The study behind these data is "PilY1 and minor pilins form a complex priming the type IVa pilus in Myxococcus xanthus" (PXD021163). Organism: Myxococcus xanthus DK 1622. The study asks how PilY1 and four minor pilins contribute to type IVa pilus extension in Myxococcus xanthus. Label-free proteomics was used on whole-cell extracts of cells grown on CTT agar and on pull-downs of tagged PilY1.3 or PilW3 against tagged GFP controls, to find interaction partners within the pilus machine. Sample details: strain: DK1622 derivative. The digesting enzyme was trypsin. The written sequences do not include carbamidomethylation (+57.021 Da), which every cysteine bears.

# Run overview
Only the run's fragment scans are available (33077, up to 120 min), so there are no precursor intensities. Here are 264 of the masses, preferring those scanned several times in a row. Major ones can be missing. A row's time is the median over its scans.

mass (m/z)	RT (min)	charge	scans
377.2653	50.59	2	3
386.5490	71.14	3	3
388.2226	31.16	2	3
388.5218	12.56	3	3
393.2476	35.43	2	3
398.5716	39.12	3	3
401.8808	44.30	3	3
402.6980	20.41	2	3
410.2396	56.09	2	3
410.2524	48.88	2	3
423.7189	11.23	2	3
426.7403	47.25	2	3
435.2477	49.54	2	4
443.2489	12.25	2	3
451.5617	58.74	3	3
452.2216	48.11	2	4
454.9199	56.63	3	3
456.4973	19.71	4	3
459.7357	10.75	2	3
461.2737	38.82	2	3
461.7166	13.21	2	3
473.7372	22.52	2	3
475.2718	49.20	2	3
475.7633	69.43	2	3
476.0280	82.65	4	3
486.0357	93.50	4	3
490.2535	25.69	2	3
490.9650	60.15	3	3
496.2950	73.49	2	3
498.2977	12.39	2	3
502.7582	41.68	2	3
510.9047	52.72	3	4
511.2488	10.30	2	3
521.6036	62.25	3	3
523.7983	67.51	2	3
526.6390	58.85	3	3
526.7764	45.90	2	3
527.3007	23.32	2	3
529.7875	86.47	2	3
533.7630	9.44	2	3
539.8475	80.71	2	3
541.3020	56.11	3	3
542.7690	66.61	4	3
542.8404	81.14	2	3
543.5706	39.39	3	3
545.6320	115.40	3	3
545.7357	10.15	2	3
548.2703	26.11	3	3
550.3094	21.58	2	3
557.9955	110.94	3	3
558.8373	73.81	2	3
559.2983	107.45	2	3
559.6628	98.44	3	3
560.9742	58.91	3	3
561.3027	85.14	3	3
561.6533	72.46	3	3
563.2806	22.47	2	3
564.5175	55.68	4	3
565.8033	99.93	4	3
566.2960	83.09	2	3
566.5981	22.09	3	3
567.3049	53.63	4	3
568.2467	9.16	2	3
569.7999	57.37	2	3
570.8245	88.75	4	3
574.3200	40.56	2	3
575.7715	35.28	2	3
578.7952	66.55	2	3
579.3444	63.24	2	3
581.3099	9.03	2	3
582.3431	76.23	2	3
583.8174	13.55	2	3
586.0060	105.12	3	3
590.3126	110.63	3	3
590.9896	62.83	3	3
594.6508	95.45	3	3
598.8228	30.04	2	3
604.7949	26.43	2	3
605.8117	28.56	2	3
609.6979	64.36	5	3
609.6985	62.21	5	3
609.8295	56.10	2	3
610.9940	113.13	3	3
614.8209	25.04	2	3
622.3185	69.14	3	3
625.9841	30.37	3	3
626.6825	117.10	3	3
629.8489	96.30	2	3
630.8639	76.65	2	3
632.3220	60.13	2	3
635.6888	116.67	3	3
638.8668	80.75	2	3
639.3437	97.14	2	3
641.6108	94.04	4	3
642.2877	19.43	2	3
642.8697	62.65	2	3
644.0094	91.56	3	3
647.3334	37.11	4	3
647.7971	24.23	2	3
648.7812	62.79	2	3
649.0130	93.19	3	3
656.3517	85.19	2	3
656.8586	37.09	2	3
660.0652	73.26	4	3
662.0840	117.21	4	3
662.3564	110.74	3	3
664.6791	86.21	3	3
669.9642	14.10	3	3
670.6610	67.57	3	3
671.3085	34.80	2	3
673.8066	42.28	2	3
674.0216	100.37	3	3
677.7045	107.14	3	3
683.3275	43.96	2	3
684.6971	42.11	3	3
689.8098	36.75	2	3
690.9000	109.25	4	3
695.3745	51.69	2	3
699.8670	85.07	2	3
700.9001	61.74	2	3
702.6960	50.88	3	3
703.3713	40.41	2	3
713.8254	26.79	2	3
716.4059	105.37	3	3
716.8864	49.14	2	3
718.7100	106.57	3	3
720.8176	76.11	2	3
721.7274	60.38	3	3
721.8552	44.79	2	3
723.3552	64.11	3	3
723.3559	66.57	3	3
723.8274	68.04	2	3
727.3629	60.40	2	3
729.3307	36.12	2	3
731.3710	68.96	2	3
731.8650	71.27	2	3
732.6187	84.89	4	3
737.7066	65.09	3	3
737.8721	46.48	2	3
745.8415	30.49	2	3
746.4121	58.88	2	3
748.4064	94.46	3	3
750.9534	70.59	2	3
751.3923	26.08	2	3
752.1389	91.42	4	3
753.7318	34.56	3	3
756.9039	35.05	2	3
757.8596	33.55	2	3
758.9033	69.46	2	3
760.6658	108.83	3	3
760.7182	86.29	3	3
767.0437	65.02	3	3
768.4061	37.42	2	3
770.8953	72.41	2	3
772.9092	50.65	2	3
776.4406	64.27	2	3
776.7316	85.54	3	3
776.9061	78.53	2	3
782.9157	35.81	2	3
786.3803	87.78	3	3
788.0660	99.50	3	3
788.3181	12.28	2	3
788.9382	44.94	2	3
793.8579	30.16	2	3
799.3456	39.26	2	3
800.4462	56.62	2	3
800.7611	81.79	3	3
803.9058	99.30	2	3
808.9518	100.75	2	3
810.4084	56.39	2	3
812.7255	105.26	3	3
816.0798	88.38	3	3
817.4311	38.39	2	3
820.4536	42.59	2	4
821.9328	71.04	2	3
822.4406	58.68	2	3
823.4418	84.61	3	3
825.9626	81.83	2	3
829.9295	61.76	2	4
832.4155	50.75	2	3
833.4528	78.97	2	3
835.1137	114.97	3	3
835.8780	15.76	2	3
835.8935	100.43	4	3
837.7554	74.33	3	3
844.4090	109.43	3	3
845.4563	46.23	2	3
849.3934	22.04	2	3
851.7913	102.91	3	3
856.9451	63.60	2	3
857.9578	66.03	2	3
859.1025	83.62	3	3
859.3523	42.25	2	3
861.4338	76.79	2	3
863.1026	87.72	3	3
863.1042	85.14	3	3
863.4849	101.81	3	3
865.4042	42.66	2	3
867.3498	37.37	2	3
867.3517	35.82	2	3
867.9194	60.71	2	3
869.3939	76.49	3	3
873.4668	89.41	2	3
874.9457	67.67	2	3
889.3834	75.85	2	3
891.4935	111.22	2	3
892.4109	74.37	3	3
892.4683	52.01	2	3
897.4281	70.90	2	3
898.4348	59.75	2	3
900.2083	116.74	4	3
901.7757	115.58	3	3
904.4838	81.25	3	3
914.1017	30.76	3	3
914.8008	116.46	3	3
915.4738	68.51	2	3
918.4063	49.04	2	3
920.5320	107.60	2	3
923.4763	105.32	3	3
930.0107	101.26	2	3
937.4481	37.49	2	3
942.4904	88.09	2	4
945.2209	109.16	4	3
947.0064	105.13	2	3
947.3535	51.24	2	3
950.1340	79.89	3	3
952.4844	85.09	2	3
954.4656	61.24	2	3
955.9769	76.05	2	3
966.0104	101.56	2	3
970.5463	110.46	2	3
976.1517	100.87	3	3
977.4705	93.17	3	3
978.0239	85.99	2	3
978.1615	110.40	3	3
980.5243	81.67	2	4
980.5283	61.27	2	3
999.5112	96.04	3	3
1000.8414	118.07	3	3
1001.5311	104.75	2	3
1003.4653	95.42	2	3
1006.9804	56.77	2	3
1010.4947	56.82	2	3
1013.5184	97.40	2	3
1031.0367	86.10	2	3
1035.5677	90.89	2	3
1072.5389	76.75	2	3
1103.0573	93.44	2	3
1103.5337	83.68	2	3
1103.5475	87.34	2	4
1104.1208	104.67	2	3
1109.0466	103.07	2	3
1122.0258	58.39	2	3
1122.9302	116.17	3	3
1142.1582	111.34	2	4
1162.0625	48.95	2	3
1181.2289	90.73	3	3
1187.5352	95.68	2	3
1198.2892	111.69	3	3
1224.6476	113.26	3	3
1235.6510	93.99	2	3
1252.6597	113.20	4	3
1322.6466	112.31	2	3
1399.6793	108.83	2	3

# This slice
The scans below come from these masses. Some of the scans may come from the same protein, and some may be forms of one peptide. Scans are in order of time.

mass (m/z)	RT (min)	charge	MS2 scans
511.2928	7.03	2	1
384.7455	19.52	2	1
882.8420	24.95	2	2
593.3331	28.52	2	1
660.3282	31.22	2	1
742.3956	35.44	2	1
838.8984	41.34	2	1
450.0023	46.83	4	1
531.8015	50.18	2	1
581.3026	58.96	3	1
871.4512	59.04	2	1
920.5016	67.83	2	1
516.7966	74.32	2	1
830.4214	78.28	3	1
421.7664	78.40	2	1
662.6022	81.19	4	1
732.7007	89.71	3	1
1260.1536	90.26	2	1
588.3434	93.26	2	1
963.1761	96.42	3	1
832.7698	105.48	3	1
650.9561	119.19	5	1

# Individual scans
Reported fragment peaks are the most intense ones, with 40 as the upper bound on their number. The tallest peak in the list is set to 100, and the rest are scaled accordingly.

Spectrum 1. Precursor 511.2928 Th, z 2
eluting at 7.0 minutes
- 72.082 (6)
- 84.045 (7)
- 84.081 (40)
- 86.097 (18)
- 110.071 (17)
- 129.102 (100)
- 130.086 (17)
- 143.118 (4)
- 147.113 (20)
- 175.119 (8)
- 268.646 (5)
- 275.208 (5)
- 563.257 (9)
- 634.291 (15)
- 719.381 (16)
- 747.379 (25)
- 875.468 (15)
Fragment annotation: Imm-E-H2O at 84.045, Imm-K-NH3 at 84.081, Imm-L/I at 86.097, y1-H2O at 129.102, y1-NH3 at 130.086, y1 at 147.113, y2 at 275.208, b5 at 563.257, b6 at 634.291, a7 at 719.381, b7 at 747.379, b8 at 875.468
Best match: RGGYEALKK
Assignment confidence: 99%
Source protein: NADH-quinone oxidoreductase subunit F (MXAN_1085, Q1DDC8)

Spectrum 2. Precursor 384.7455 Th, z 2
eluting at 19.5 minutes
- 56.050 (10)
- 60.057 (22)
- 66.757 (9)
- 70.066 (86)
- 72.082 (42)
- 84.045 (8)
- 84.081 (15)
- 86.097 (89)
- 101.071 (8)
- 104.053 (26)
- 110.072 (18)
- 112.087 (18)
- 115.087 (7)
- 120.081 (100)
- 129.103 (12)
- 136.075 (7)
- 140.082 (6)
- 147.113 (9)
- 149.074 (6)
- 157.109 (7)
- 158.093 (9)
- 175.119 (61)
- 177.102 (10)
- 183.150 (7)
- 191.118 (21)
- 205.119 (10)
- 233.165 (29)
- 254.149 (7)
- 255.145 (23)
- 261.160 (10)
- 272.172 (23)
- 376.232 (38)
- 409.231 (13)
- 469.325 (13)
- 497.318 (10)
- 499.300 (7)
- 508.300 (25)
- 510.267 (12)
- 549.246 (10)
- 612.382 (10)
Fragment annotation: no ion series assigned
Best match: no reliable match

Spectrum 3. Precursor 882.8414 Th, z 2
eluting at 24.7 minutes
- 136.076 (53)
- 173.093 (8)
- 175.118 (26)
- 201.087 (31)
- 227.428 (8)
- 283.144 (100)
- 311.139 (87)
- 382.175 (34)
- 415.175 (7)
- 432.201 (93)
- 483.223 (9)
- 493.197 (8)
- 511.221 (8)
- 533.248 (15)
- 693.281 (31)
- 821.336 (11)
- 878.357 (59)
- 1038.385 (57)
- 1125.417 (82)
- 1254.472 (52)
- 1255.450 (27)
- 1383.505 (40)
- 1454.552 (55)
Fragment annotation: Imm-Y at 136.076, int AE-CO at 173.093, y1 at 175.118, int AE at 201.087, a2 at 283.144, b2 at 311.139, b3 at 382.175, y3-NH3 at 415.175, y3 at 432.201, a4 at 483.223, b4 at 511.221, y4 at 533.248, y5 at 693.281, y6 at 821.336, y7 at 878.357, y8 at 1038.385, y9 at 1125.417, y10 at 1254.472, y11 at 1383.505, y12 at 1454.552
Best match: FYAEESCGQCTPCR
Assignment confidence: 99%
Source protein: NADH-quinone oxidoreductase subunit F (MXAN_1085, Q1DDC8)

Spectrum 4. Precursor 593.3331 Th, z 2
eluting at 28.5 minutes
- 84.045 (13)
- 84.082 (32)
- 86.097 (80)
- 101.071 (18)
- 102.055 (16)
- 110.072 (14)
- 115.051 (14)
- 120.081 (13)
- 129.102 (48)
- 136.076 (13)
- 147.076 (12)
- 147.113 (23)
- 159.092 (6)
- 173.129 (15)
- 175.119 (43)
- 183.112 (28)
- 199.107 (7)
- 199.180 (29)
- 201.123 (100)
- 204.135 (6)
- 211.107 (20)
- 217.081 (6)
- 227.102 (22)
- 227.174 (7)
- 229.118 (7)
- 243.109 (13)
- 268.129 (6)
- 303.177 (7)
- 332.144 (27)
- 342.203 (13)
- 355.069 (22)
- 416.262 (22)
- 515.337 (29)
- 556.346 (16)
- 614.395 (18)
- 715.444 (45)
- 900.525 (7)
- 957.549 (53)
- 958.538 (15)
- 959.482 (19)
Fragment annotation: Imm-E-H2O at 84.045, Imm-L/I at 86.097, Imm-Q at 101.071, a1 at 102.055, int GG at 115.051, y1 at 175.119, a2 at 201.123, b2-H2O at 211.107, b2 at 229.118, int GGQ at 243.109, b3-H2O at 268.129, y2 at 303.177, y3 at 416.262, y5 at 614.395, y6 at 715.444, y8 at 900.525, y9 at 957.549
Best match: EVGGQTVVIQR
Assignment confidence: 99%
Source protein: Efflux transporter, outer membrane efflux protein (MXAN_3905, Q1D5I8)

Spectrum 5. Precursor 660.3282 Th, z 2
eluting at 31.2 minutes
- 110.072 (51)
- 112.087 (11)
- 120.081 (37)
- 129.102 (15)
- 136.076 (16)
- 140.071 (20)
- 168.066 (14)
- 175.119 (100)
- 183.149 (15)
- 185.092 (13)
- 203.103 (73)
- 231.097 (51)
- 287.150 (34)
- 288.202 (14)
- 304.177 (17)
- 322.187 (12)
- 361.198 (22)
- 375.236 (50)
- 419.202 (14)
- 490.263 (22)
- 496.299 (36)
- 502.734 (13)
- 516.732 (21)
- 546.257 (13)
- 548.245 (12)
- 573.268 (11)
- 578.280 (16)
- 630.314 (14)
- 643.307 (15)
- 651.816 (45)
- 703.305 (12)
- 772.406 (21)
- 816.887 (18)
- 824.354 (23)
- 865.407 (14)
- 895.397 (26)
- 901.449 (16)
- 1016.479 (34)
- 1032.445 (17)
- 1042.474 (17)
Fragment annotation: Imm-H at 110.072, Imm-R-NH3 at 112.087, Imm-F at 120.081, y1 at 175.119, b2-NH3 at 287.150, y2 at 288.202, b2 at 304.177, int AHI at 322.187, b3 at 419.202, y4 at 496.299, b8^2 at 516.732, b4 at 548.245, b9^2 at 573.268, y9-NH3^2 at 578.280, p-NH3^2 at 651.816, y6 at 772.406, b6 at 824.354, b7 at 895.397, y7 at 901.449, y8 at 1016.479, b8 at 1032.445
Best match: FRDEFEAHIR
Assignment confidence: 99%
Source protein: NADH-quinone oxidoreductase subunit F (MXAN_1085, Q1DDC8)

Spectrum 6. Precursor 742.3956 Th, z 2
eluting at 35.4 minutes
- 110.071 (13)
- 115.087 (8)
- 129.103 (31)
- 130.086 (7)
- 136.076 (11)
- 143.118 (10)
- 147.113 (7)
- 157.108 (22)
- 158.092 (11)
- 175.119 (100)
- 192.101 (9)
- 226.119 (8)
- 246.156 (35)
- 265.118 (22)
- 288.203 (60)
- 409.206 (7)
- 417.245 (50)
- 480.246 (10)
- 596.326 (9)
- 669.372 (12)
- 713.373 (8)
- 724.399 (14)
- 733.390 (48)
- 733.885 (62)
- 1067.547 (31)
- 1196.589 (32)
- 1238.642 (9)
Fragment annotation: y1-H2O at 157.108, y1-NH3 at 158.092, y1 at 175.119, y2 at 288.203, y3 at 417.245, b6 at 669.372, p-H2O^2 at 733.390, p-NH3^2 at 733.885, b10 at 1067.547, b11 at 1196.589
Best match: RPSQSLPVSDELR
Assignment confidence: 90%
Source protein: histidine kinase (MXAN_3343, Q1D732)

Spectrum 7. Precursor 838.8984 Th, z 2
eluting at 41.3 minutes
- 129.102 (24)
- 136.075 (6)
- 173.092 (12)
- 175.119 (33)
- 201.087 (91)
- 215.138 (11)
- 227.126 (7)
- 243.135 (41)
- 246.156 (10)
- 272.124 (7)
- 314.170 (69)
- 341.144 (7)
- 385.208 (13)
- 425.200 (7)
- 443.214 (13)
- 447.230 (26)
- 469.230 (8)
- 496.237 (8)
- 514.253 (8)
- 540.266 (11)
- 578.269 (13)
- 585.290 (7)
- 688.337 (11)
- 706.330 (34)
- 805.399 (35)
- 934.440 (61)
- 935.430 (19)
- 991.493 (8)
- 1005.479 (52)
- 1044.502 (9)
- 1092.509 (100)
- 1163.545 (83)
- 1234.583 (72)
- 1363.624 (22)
Fragment annotation: a2 at 173.092, y1 at 175.119, b2 at 201.087, int EL-CO at 215.138, int EL at 243.135, y2 at 246.156, int EAA at 272.124, b3 at 314.170, int LEAA at 385.208, b4-H2O at 425.200, b4 at 443.214, y4 at 447.230, b5-H2O at 496.237, b5 at 514.253, y5 at 578.269, b6 at 585.290, y6 at 706.330, y7 at 805.399, y8 at 934.440, y9 at 1005.479, y10 at 1092.509, y11 at 1163.545, y12 at 1234.583, y13 at 1363.624
Best match: AELEAASAEVQMSNAR
Assignment confidence: 99%
Source protein: Efflux transporter, outer membrane efflux protein (MXAN_3905, Q1D5I8)

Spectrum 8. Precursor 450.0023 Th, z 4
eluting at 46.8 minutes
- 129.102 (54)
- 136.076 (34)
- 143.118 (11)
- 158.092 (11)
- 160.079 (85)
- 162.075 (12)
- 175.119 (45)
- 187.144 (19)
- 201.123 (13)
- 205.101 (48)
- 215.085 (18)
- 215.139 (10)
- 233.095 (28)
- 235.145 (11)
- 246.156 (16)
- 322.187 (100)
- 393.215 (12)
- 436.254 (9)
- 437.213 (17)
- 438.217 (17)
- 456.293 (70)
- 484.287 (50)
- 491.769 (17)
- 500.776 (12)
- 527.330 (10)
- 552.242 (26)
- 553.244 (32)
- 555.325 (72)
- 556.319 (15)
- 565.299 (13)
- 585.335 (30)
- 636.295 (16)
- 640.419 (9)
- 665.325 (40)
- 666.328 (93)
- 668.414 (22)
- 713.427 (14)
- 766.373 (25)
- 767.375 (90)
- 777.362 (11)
Fragment annotation: y1-NH3 at 158.092, y1 at 175.119, y2 at 246.156, y8^2 at 436.254, y4 at 456.293, b4 at 484.287, y9-H2O^2 at 491.769, y9^2 at 500.776, a5 at 527.330, b5 at 555.325, y10^2 at 565.299, y5 at 585.335, b6 at 668.414, y6 at 713.427
Best match: LRVDALEESAKEPLAR
Assignment confidence: 99%
Source protein: Efflux transporter, outer membrane efflux protein (MXAN_3905, Q1D5I8)

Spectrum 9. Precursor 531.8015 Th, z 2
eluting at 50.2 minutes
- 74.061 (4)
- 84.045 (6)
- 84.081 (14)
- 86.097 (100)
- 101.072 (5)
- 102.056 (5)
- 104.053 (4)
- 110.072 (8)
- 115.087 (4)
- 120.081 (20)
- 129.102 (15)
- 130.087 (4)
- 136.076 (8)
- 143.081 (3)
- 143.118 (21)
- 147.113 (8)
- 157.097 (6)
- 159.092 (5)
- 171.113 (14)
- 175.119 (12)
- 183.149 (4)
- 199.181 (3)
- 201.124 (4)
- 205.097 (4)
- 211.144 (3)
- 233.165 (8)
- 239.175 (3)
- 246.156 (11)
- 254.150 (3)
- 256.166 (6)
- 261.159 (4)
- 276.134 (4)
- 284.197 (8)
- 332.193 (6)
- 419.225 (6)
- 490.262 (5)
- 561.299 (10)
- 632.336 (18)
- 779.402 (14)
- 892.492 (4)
Fragment annotation: Imm-Q-NH3 at 84.045, Imm-K-NH3 at 84.081, Imm-L/I at 86.097, Imm-Q at 101.072, int AA-CO at 115.087, Imm-F at 120.081, y1-H2O at 129.102, y1-NH3 at 130.087, int AA at 143.081, a2 at 143.118, y1 at 147.113, b2 at 171.113, int LF-CO at 233.165, int LF at 261.159, b3 at 284.197, y3 at 332.193, y4 at 419.225, y5 at 490.262, y6 at 561.299, y7 at 632.336, y8 at 779.402, y9 at 892.492
Best match: GLLFAAASGQK
Assignment confidence: 99%
Source protein: histidine kinase (MXAN_3343, Q1D732)

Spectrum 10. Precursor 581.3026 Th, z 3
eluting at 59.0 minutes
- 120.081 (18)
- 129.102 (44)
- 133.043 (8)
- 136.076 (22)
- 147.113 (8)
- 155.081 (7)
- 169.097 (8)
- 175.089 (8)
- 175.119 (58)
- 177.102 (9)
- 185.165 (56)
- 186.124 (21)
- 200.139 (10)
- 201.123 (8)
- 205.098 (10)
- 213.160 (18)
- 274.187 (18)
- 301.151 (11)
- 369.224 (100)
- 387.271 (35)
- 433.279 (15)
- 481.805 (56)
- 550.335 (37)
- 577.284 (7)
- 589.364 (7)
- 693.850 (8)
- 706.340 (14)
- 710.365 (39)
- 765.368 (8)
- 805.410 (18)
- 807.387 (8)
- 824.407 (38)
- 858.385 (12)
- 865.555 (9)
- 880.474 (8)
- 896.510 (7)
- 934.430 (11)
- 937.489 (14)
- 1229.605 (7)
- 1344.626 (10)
Fragment annotation: Imm-C(cam) at 133.043, Imm-Y at 136.076, y1 at 175.119, a2 at 185.165, int GK at 186.124, b2 at 213.160, y2 at 274.187, int GKD at 301.151, y3 at 387.271, y4 at 550.335, y5 at 710.365, y12^2 at 765.368, b7 at 805.410, y6-NH3 at 807.387, y6 at 824.407, y7 at 937.489, y9 at 1229.605, y10 at 1344.626
Best match: VLGKDYELNCYLVR
Assignment confidence: 99%
Source protein: NADH-quinone oxidoreductase subunit F (MXAN_1085, Q1DDC8)

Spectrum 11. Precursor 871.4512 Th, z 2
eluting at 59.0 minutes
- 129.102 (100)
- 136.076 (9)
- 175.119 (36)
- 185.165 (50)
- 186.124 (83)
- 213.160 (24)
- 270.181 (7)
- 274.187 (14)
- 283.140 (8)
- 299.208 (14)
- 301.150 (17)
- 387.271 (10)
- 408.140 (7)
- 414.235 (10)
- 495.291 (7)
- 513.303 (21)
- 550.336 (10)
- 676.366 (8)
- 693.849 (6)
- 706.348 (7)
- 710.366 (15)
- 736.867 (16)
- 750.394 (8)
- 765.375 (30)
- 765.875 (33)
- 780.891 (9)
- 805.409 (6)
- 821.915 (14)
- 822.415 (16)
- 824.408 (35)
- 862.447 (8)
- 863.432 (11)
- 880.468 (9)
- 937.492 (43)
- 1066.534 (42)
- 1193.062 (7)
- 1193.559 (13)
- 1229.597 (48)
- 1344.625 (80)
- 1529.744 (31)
The same neutral mass as scan 10, in a different charge state and at about the same time. Recurring here: scan 10's y3, y4, y5, y6, y7, y9, y10 and y12^2.
Fragment annotation: Imm-Y at 136.076, y1 at 175.119, a2 at 185.165, int GK at 186.124, b2 at 213.160, b3 at 270.181, y2 at 274.187, int LGK at 299.208, int GKD at 301.150, y3 at 387.271, int DYE at 408.140, int LGKD at 414.235, b5-H2O at 495.291, b5 at 513.303, y4 at 550.336, b6 at 676.366, y5 at 710.366, y11^2 at 736.867, y12^2 at 765.375, y12^2 iso1 at 765.875, b7 at 805.409, y13^2 at 821.915, y13^2 iso1 at 822.415, y6 at 824.408, p-H2O^2 at 862.447, y7 at 937.492, y8 at 1066.534, y9 at 1229.597, y10 at 1344.625, y12 at 1529.744
Best match: VLGKDYELNCYLVR
Assignment confidence: 99%
Source protein: NADH-quinone oxidoreductase subunit F (MXAN_1085, Q1DDC8)

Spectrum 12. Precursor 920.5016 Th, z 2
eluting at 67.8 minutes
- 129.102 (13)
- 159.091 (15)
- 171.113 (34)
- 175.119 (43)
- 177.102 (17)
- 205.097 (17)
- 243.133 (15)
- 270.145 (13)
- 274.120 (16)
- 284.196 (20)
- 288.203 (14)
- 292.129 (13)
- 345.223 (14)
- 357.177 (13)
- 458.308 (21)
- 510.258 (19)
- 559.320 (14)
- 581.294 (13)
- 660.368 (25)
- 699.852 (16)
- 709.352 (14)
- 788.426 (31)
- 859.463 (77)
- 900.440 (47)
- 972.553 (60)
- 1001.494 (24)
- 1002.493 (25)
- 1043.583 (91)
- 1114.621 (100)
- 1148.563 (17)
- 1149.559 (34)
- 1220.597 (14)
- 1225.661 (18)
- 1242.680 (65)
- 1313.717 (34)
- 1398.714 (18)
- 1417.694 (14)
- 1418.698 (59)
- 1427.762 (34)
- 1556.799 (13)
Fragment annotation: b2 at 171.113, y1 at 175.119, int LE at 243.133, b3 at 284.196, y3 at 345.223, int LEN at 357.177, y4 at 458.308, b5-NH3 at 510.258, b6-NH3 at 581.294, y6 at 660.368, b7-NH3 at 709.352, y7 at 788.426, y8 at 859.463, y9 at 972.553, y10 at 1043.583, y11 at 1114.621, y12-NH3 at 1225.661, y12 at 1242.680, y13 at 1313.717, y14 at 1427.762, y15 at 1556.799
Best match: VALENAQAALAQSDLAVR
Assignment confidence: 99%
Source protein: Efflux transporter, outer membrane efflux protein (MXAN_3905, Q1D5I8)

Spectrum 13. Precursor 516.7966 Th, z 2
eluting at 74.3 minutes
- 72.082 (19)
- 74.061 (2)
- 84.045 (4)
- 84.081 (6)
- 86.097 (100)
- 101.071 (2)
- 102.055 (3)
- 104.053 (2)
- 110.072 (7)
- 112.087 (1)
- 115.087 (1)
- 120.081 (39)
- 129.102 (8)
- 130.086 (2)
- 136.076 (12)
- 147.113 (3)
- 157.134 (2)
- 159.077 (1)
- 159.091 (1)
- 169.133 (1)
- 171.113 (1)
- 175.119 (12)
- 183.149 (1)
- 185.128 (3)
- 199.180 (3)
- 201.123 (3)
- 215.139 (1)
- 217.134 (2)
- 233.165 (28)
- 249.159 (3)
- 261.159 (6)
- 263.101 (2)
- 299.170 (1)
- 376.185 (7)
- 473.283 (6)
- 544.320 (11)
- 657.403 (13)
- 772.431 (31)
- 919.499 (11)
Fragment annotation: Imm-L/I at 86.097, Imm-R-NH3 at 112.087, Imm-F at 120.081, int LA-CO at 157.134, y1 at 175.119, int LA at 185.128, a2 at 233.165, b2 at 261.159, int FD at 263.101, int LAN at 299.170, b3 at 376.185, y4 at 473.283, y5 at 544.320, y6 at 657.403, y7 at 772.431, y8 at 919.499
Best match: IFDLANLAR
Assignment confidence: 99%
Source protein: Abhydrolase domain-containing 18 (MXAN_6854, Q1CXA2)

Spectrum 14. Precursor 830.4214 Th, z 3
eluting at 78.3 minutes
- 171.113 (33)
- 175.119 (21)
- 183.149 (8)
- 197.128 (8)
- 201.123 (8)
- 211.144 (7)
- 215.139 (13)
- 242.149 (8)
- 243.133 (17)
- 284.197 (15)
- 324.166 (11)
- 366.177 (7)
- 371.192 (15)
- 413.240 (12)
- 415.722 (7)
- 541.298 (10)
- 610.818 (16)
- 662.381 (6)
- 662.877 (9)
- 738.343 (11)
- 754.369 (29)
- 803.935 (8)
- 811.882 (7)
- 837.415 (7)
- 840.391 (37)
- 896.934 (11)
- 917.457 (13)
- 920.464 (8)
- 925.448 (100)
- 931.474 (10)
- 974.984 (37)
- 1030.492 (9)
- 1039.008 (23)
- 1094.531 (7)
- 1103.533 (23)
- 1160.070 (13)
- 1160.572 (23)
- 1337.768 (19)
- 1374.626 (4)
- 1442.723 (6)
Fragment annotation: b2 at 171.113, y1 at 175.119, int LS at 201.123, int LE-CO at 215.139, int LE at 243.133, b3 at 284.197, y7-H2O^2 at 366.177, int LEQ at 371.192, b4 at 413.240, b5 at 541.298, y11^2 at 610.818, y14^2 at 754.369, y15^2 at 811.882, y16^2 at 840.391, y17^2 at 896.934, y9 at 917.457, y18^2 at 925.448, y19^2 at 974.984, y20-NH3^2 at 1030.492, y20^2 at 1039.008, y21-H2O^2 at 1094.531, y21^2 at 1103.533, y22^2 at 1160.070, y22^2 iso1 at 1160.572
Best match: AVLEQVGLGDATDRFPAELSGGMR
Assignment confidence: 99%
Source protein: ABC transporter, ATP-binding protein (MXAN_2833, Q1D8H9)

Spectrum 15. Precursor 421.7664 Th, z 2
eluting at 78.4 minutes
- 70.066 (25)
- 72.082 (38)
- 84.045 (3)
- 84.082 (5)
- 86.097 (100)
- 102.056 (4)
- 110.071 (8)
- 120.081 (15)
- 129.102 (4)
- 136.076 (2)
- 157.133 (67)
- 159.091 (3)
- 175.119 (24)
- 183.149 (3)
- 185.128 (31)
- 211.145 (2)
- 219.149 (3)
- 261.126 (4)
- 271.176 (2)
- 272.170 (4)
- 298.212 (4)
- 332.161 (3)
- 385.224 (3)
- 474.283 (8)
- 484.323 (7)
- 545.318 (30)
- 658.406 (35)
Fragment annotation: Imm-L/I at 86.097, a2 at 157.133, Imm-W at 159.091, y1 at 175.119, b2 at 185.128, y2-NH3 at 271.176, b3 at 298.212, y3 at 474.283, y4 at 545.318, y5 at 658.406
Best match: ALLAWLR
Assignment confidence: 95%
Source protein: Abhydrolase domain-containing 18 (MXAN_6854, Q1CXA2)

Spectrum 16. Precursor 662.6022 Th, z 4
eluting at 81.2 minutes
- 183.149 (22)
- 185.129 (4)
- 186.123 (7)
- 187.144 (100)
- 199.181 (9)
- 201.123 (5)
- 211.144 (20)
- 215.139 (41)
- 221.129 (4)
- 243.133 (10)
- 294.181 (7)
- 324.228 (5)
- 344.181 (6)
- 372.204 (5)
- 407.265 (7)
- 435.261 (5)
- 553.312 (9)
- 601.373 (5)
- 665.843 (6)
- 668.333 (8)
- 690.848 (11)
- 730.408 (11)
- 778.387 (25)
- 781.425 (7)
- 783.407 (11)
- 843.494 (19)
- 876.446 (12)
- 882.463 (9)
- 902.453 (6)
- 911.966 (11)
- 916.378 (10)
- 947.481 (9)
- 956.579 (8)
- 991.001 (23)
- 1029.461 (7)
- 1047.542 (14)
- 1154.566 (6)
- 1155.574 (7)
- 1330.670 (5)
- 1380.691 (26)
Fragment annotation: int PI-CO at 183.149, int GK at 186.123, a2 at 187.144, int IS at 201.123, int PI at 211.144, b2 at 215.139, int IE at 243.133, int PII at 324.228, b3 at 344.181, int WGK at 372.204, y4 at 553.312, y5 at 668.333, y11^2 at 690.848, y6 at 781.425, y13^2 at 783.407, y14^2 at 876.446, y7 at 882.463, y15^2 at 911.966, y16^2 at 947.481, y17^2 at 991.001, y18^2 at 1047.542, y9 at 1155.574, y11 at 1380.691
Best match: TIEPIISAAWGKPQSWTLDSYRK
Assignment confidence: 99%
Source protein: NADH-quinone oxidoreductase subunit F (MXAN_1085, Q1DDC8)

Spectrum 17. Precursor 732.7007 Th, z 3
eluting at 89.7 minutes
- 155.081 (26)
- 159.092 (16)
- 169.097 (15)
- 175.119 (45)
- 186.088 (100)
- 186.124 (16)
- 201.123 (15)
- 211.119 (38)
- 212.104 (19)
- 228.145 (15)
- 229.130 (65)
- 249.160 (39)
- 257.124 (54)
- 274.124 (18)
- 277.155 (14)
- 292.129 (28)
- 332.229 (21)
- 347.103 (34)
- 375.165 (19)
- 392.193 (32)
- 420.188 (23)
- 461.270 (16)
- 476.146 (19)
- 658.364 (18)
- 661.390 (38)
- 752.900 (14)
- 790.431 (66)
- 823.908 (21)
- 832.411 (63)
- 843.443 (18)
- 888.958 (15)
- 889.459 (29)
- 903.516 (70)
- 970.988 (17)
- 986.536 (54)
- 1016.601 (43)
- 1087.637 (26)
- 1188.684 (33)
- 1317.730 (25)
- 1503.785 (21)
Fragment annotation: b3 at 186.088, int GK at 186.124, int SL at 201.123, a4 at 229.130, int YI-CO at 249.160, b4 at 257.124, int IC at 274.124, int YI at 277.155, int GAY at 292.129, y3 at 332.229, int CGE at 347.103, a5 at 392.193, b5 at 420.188, y4 at 461.270, int CGEE at 476.146, y6 at 661.390, y7 at 790.431, y15-NH3^2 at 823.908, y15^2 at 832.411, y16^2 at 888.958, y16^2 iso1 at 889.459, y8 at 903.516, y9 at 1016.601, y10 at 1087.637, y11 at 1188.684, y12 at 1317.730, y14 at 1503.785
Best match: GAGAYICGEETALLESLEGKK
Assignment confidence: 99%
Source protein: NADH-quinone oxidoreductase subunit F (MXAN_1085, Q1DDC8)

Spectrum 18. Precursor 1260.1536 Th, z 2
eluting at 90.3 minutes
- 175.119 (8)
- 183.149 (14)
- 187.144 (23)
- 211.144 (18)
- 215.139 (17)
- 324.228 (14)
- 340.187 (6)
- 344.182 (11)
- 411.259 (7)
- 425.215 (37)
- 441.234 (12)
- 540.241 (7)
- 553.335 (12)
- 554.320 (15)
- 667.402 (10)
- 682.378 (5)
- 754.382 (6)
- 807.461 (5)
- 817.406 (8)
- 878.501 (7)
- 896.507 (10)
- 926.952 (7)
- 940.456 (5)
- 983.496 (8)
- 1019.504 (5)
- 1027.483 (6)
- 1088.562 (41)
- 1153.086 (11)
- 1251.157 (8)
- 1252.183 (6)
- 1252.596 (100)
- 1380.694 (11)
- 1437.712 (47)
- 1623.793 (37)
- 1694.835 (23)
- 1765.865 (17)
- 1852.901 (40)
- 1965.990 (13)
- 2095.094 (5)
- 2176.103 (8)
Against scan 16, the neutral mass is about 128.09 Da lighter. Recurring here: that scan's b2 and b3. Shifted by that mass: scan 16's y4 to 425.215 (y3 here), y5 to 540.241 (y4 here), y7 to 754.382 (y6 here), y9 to 1027.483 (y8 here), y11 to 1252.596 (y10 here).
Fragment annotation: y1 at 175.119, int PI-CO at 183.149, a2 at 187.144, int PI at 211.144, b2 at 215.139, int PII at 324.228, int IEP at 340.187, b3 at 344.182, int PIIS at 411.259, y3 at 425.215, b4 at 441.234, y4 at 540.241, int PIISAA at 553.335, b5 at 554.320, b6 at 667.402, y6 at 754.382, b8-H2O at 807.461, b9-H2O at 878.501, b9 at 896.507, y16^2 at 926.952, y7 at 940.456, y17^2 at 983.496, y8 at 1027.483, y19^2 at 1088.562, y20^2 at 1153.086, p-H2O^2 at 1251.157, y10 at 1252.596, y11 at 1380.694, y12 at 1437.712, y13 at 1623.793, y14 at 1694.835, y15 at 1765.865, y16 at 1852.901, y17 at 1965.990, b19 at 2095.094, y19 at 2176.103
Best match: TIEPIISAAWGKPQSWTLDSYR
Assignment confidence: 99%
Source protein: NADH-quinone oxidoreductase subunit F (MXAN_1085, Q1DDC8)

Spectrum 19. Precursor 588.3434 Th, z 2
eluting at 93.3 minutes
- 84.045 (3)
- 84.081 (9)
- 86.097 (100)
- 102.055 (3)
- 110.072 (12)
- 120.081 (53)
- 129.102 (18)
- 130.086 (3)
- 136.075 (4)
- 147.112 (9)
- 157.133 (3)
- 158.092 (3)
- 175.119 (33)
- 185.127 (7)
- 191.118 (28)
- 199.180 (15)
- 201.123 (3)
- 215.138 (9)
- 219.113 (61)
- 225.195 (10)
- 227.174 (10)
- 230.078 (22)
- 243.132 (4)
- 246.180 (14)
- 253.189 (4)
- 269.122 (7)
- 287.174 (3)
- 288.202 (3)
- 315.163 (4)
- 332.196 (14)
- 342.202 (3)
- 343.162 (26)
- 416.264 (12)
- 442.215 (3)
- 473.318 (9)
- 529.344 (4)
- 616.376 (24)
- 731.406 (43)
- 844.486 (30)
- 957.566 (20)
Fragment annotation: Imm-L/I at 86.097, Imm-F at 120.081, int AL-CO at 157.133, y1-NH3 at 158.092, y1 at 175.119, int AL at 185.127, a2 at 191.118, int LL-CO at 199.180, int SL at 201.123, b2 at 219.113, int LL at 227.174, y2 at 288.202, b3 at 332.196, int LLD at 342.202, y4 at 416.264, y5 at 529.344, y6 at 616.376, y7 at 731.406, y8 at 844.486, y9 at 957.566
Best match: FALLDSLGALR
Assignment confidence: 99%
Source protein: histidine kinase (MXAN_3343, Q1D732)

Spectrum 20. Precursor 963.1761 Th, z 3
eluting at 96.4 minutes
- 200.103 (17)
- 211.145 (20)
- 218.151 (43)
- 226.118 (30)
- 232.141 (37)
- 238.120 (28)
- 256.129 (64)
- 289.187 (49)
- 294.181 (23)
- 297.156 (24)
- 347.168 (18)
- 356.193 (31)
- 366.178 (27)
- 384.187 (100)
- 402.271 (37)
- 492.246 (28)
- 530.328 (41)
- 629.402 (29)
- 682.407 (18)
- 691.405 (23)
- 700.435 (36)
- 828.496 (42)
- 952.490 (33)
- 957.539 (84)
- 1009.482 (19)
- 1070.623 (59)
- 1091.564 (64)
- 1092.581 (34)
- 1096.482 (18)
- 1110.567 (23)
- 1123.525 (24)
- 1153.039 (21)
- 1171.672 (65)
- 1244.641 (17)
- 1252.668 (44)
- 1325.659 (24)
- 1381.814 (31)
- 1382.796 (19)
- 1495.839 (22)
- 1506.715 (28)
Fragment annotation: int QA at 200.103, int PL at 211.145, y2 at 218.151, b3 at 226.118, int PAS-H2O at 238.120, int PAS at 256.129, y3 at 289.187, b4 at 297.156, a5 at 356.193, b5-H2O at 366.178, b5 at 384.187, y4 at 402.271, int PPPAE at 492.246, y5 at 530.328, y6 at 629.402, y13-H2O^2 at 682.407, y13^2 at 691.405, y7 at 700.435, y8 at 828.496, y9 at 957.539, y10 at 1070.623, y11 at 1171.672, y25^2 at 1252.668, y13 at 1381.814, y15 at 1495.839, b17 at 1506.715
Best match: GAPASPPPAESLSTEGGPLTLEQAVQLAAK
Assignment confidence: 99%
Source protein: Efflux transporter, outer membrane efflux protein (MXAN_3905, Q1D5I8)

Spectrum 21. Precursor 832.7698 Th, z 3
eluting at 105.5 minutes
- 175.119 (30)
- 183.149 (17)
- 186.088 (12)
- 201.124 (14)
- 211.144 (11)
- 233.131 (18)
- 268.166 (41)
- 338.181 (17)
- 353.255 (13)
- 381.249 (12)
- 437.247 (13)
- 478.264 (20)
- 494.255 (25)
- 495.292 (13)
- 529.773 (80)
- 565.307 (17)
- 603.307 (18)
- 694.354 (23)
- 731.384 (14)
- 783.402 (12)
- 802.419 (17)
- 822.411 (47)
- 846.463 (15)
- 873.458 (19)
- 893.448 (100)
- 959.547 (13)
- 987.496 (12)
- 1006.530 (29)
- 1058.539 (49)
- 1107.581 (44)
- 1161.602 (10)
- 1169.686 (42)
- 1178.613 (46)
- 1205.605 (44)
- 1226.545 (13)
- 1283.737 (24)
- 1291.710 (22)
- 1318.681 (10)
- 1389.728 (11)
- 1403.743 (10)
Fragment annotation: y1 at 175.119, int AN at 186.088, y2 at 338.181, y3 at 437.247, b9^2 at 494.255, b10^2 at 529.773, y4 at 565.307, b11^2 at 603.307, y5 at 694.354, b6 at 731.384, b7 at 802.419, y6 at 822.411, b8 at 873.458, y7 at 893.448, b9 at 987.496, y8 at 1006.530, b10 at 1058.539, y9 at 1107.581, b21^2 at 1161.602, y10 at 1178.613, b11 at 1205.605, y11 at 1291.710, b12 at 1318.681, b13 at 1389.728
Best match: RQIGFEAANAFLATLAQEQVYR
Assignment confidence: 99%
Source protein: Efflux transporter, outer membrane efflux protein (MXAN_3905, Q1D5I8)

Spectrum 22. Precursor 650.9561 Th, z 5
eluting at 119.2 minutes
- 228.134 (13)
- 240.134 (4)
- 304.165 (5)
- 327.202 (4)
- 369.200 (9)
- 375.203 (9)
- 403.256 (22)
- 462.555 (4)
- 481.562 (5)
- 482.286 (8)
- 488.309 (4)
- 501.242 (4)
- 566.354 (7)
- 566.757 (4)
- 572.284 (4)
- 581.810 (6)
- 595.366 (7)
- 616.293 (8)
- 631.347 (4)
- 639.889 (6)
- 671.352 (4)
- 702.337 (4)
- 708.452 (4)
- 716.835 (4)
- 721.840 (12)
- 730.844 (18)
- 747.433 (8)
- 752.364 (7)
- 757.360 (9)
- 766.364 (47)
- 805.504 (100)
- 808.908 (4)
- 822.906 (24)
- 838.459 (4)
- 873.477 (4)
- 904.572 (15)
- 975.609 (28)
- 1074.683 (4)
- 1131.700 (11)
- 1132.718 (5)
Fragment annotation: int GVA at 228.134, int FGV at 304.165, int GVAV at 327.202, y3 at 369.200, int AFGV at 375.203, y7^2 at 403.256, y4 at 482.286, y9^2 at 488.309, y11^2 at 566.354, b10^2 at 566.757, y5 at 595.366, b11^2 at 616.293, y12^2 at 639.889, b13^2 at 702.337, y6 at 708.452, b14-H2O^2 at 721.840, b14^2 at 730.844, y15^2 at 747.433, b15-H2O^2 at 757.360, b15^2 at 766.364, y7 at 805.504, b16^2 at 822.906, y8 at 904.572, y9 at 975.609, y10 at 1074.683, y11 at 1131.700
Best match: MGADKHYLTDVATGALLGSAFGVAVPLLLHGR
Assignment confidence: 99%
Source protein: PAP2 family protein (MXAN_2614, Q1D940)

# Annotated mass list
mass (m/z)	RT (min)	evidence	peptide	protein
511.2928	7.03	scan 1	RGGYEALKK	NADH-quinone oxidoreductase subunit F (Q1DDC8)
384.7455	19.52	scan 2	unlabelled	-
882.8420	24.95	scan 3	FYAEESCGQCTPCR	NADH-quinone oxidoreductase subunit F (Q1DDC8)
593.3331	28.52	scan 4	EVGGQTVVIQR	Efflux transporter, outer membrane efflux protein (Q1D5I8)
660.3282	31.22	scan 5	FRDEFEAHIR	NADH-quinone oxidoreductase subunit F (Q1DDC8)
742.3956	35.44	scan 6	RPSQSLPVSDELR	histidine kinase (Q1D732)
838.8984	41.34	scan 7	AELEAASAEVQMSNAR	Efflux transporter, outer membrane efflux protein (Q1D5I8)
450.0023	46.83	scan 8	LRVDALEESAKEPLAR	Efflux transporter, outer membrane efflux protein (Q1D5I8)
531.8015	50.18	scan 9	GLLFAAASGQK	histidine kinase (Q1D732)
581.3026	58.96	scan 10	VLGKDYELNCYLVR	NADH-quinone oxidoreductase subunit F (Q1DDC8)
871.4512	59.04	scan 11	VLGKDYELNCYLVR	NADH-quinone oxidoreductase subunit F (Q1DDC8)
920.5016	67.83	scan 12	VALENAQAALAQSDLAVR	Efflux transporter, outer membrane efflux protein (Q1D5I8)
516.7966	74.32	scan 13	IFDLANLAR	Abhydrolase domain-containing 18 (Q1CXA2)
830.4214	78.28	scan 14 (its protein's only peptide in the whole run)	AVLEQVGLGDATDRFPAELSGGMR	ABC transporter, ATP-binding protein (Q1D8H9) (rests on one peptide)
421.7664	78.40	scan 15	ALLAWLR	Abhydrolase domain-containing 18 (Q1CXA2)
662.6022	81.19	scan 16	TIEPIISAAWGKPQSWTLDSYRK	NADH-quinone oxidoreductase subunit F (Q1DDC8)
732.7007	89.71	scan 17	GAGAYICGEETALLESLEGKK	NADH-quinone oxidoreductase subunit F (Q1DDC8)
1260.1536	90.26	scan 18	TIEPIISAAWGKPQSWTLDSYR	NADH-quinone oxidoreductase subunit F (Q1DDC8)
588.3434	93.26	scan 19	FALLDSLGALR	histidine kinase (Q1D732)
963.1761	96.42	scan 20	GAPASPPPAESLSTEGGPLTLEQAVQLAAK	Efflux transporter, outer membrane efflux protein (Q1D5I8)
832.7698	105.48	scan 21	RQIGFEAANAFLATLAQEQVYR	Efflux transporter, outer membrane efflux protein (Q1D5I8)
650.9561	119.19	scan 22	MGADKHYLTDVATGALLGSAFGVAVPLLLHGR	PAP2 family protein (Q1D940)

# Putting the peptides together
- Scans 1, 3, 5, 10, 11, 16, 17 and 18: 7 peptides of NADH-quinone oxidoreductase subunit F (MXAN_1085, Q1DDC8). These scans cover residues 7-38, 156-190, 343-356 and 419-428 of its 446 residues.
- Scans 4, 7, 8, 12, 20 and 21: 6 peptides of Efflux transporter, outer membrane efflux protein (MXAN_3905, Q1D5I8). These scans cover residues 43-72, 118-128, 170-191, 224-239, 297-312 and 388-405 of its 469 residues.
- Scans 6, 9 and 19: 3 peptides of histidine kinase (MXAN_3343, Q1D732). These scans cover residues 283-293, 355-365 and 713-725 of its 747 residues.
- Scans 13 and 15: 2 peptides of Abhydrolase domain-containing 18 (MXAN_6854, Q1CXA2). These scans cover residues 168-174 and 250-258 of its 329 residues.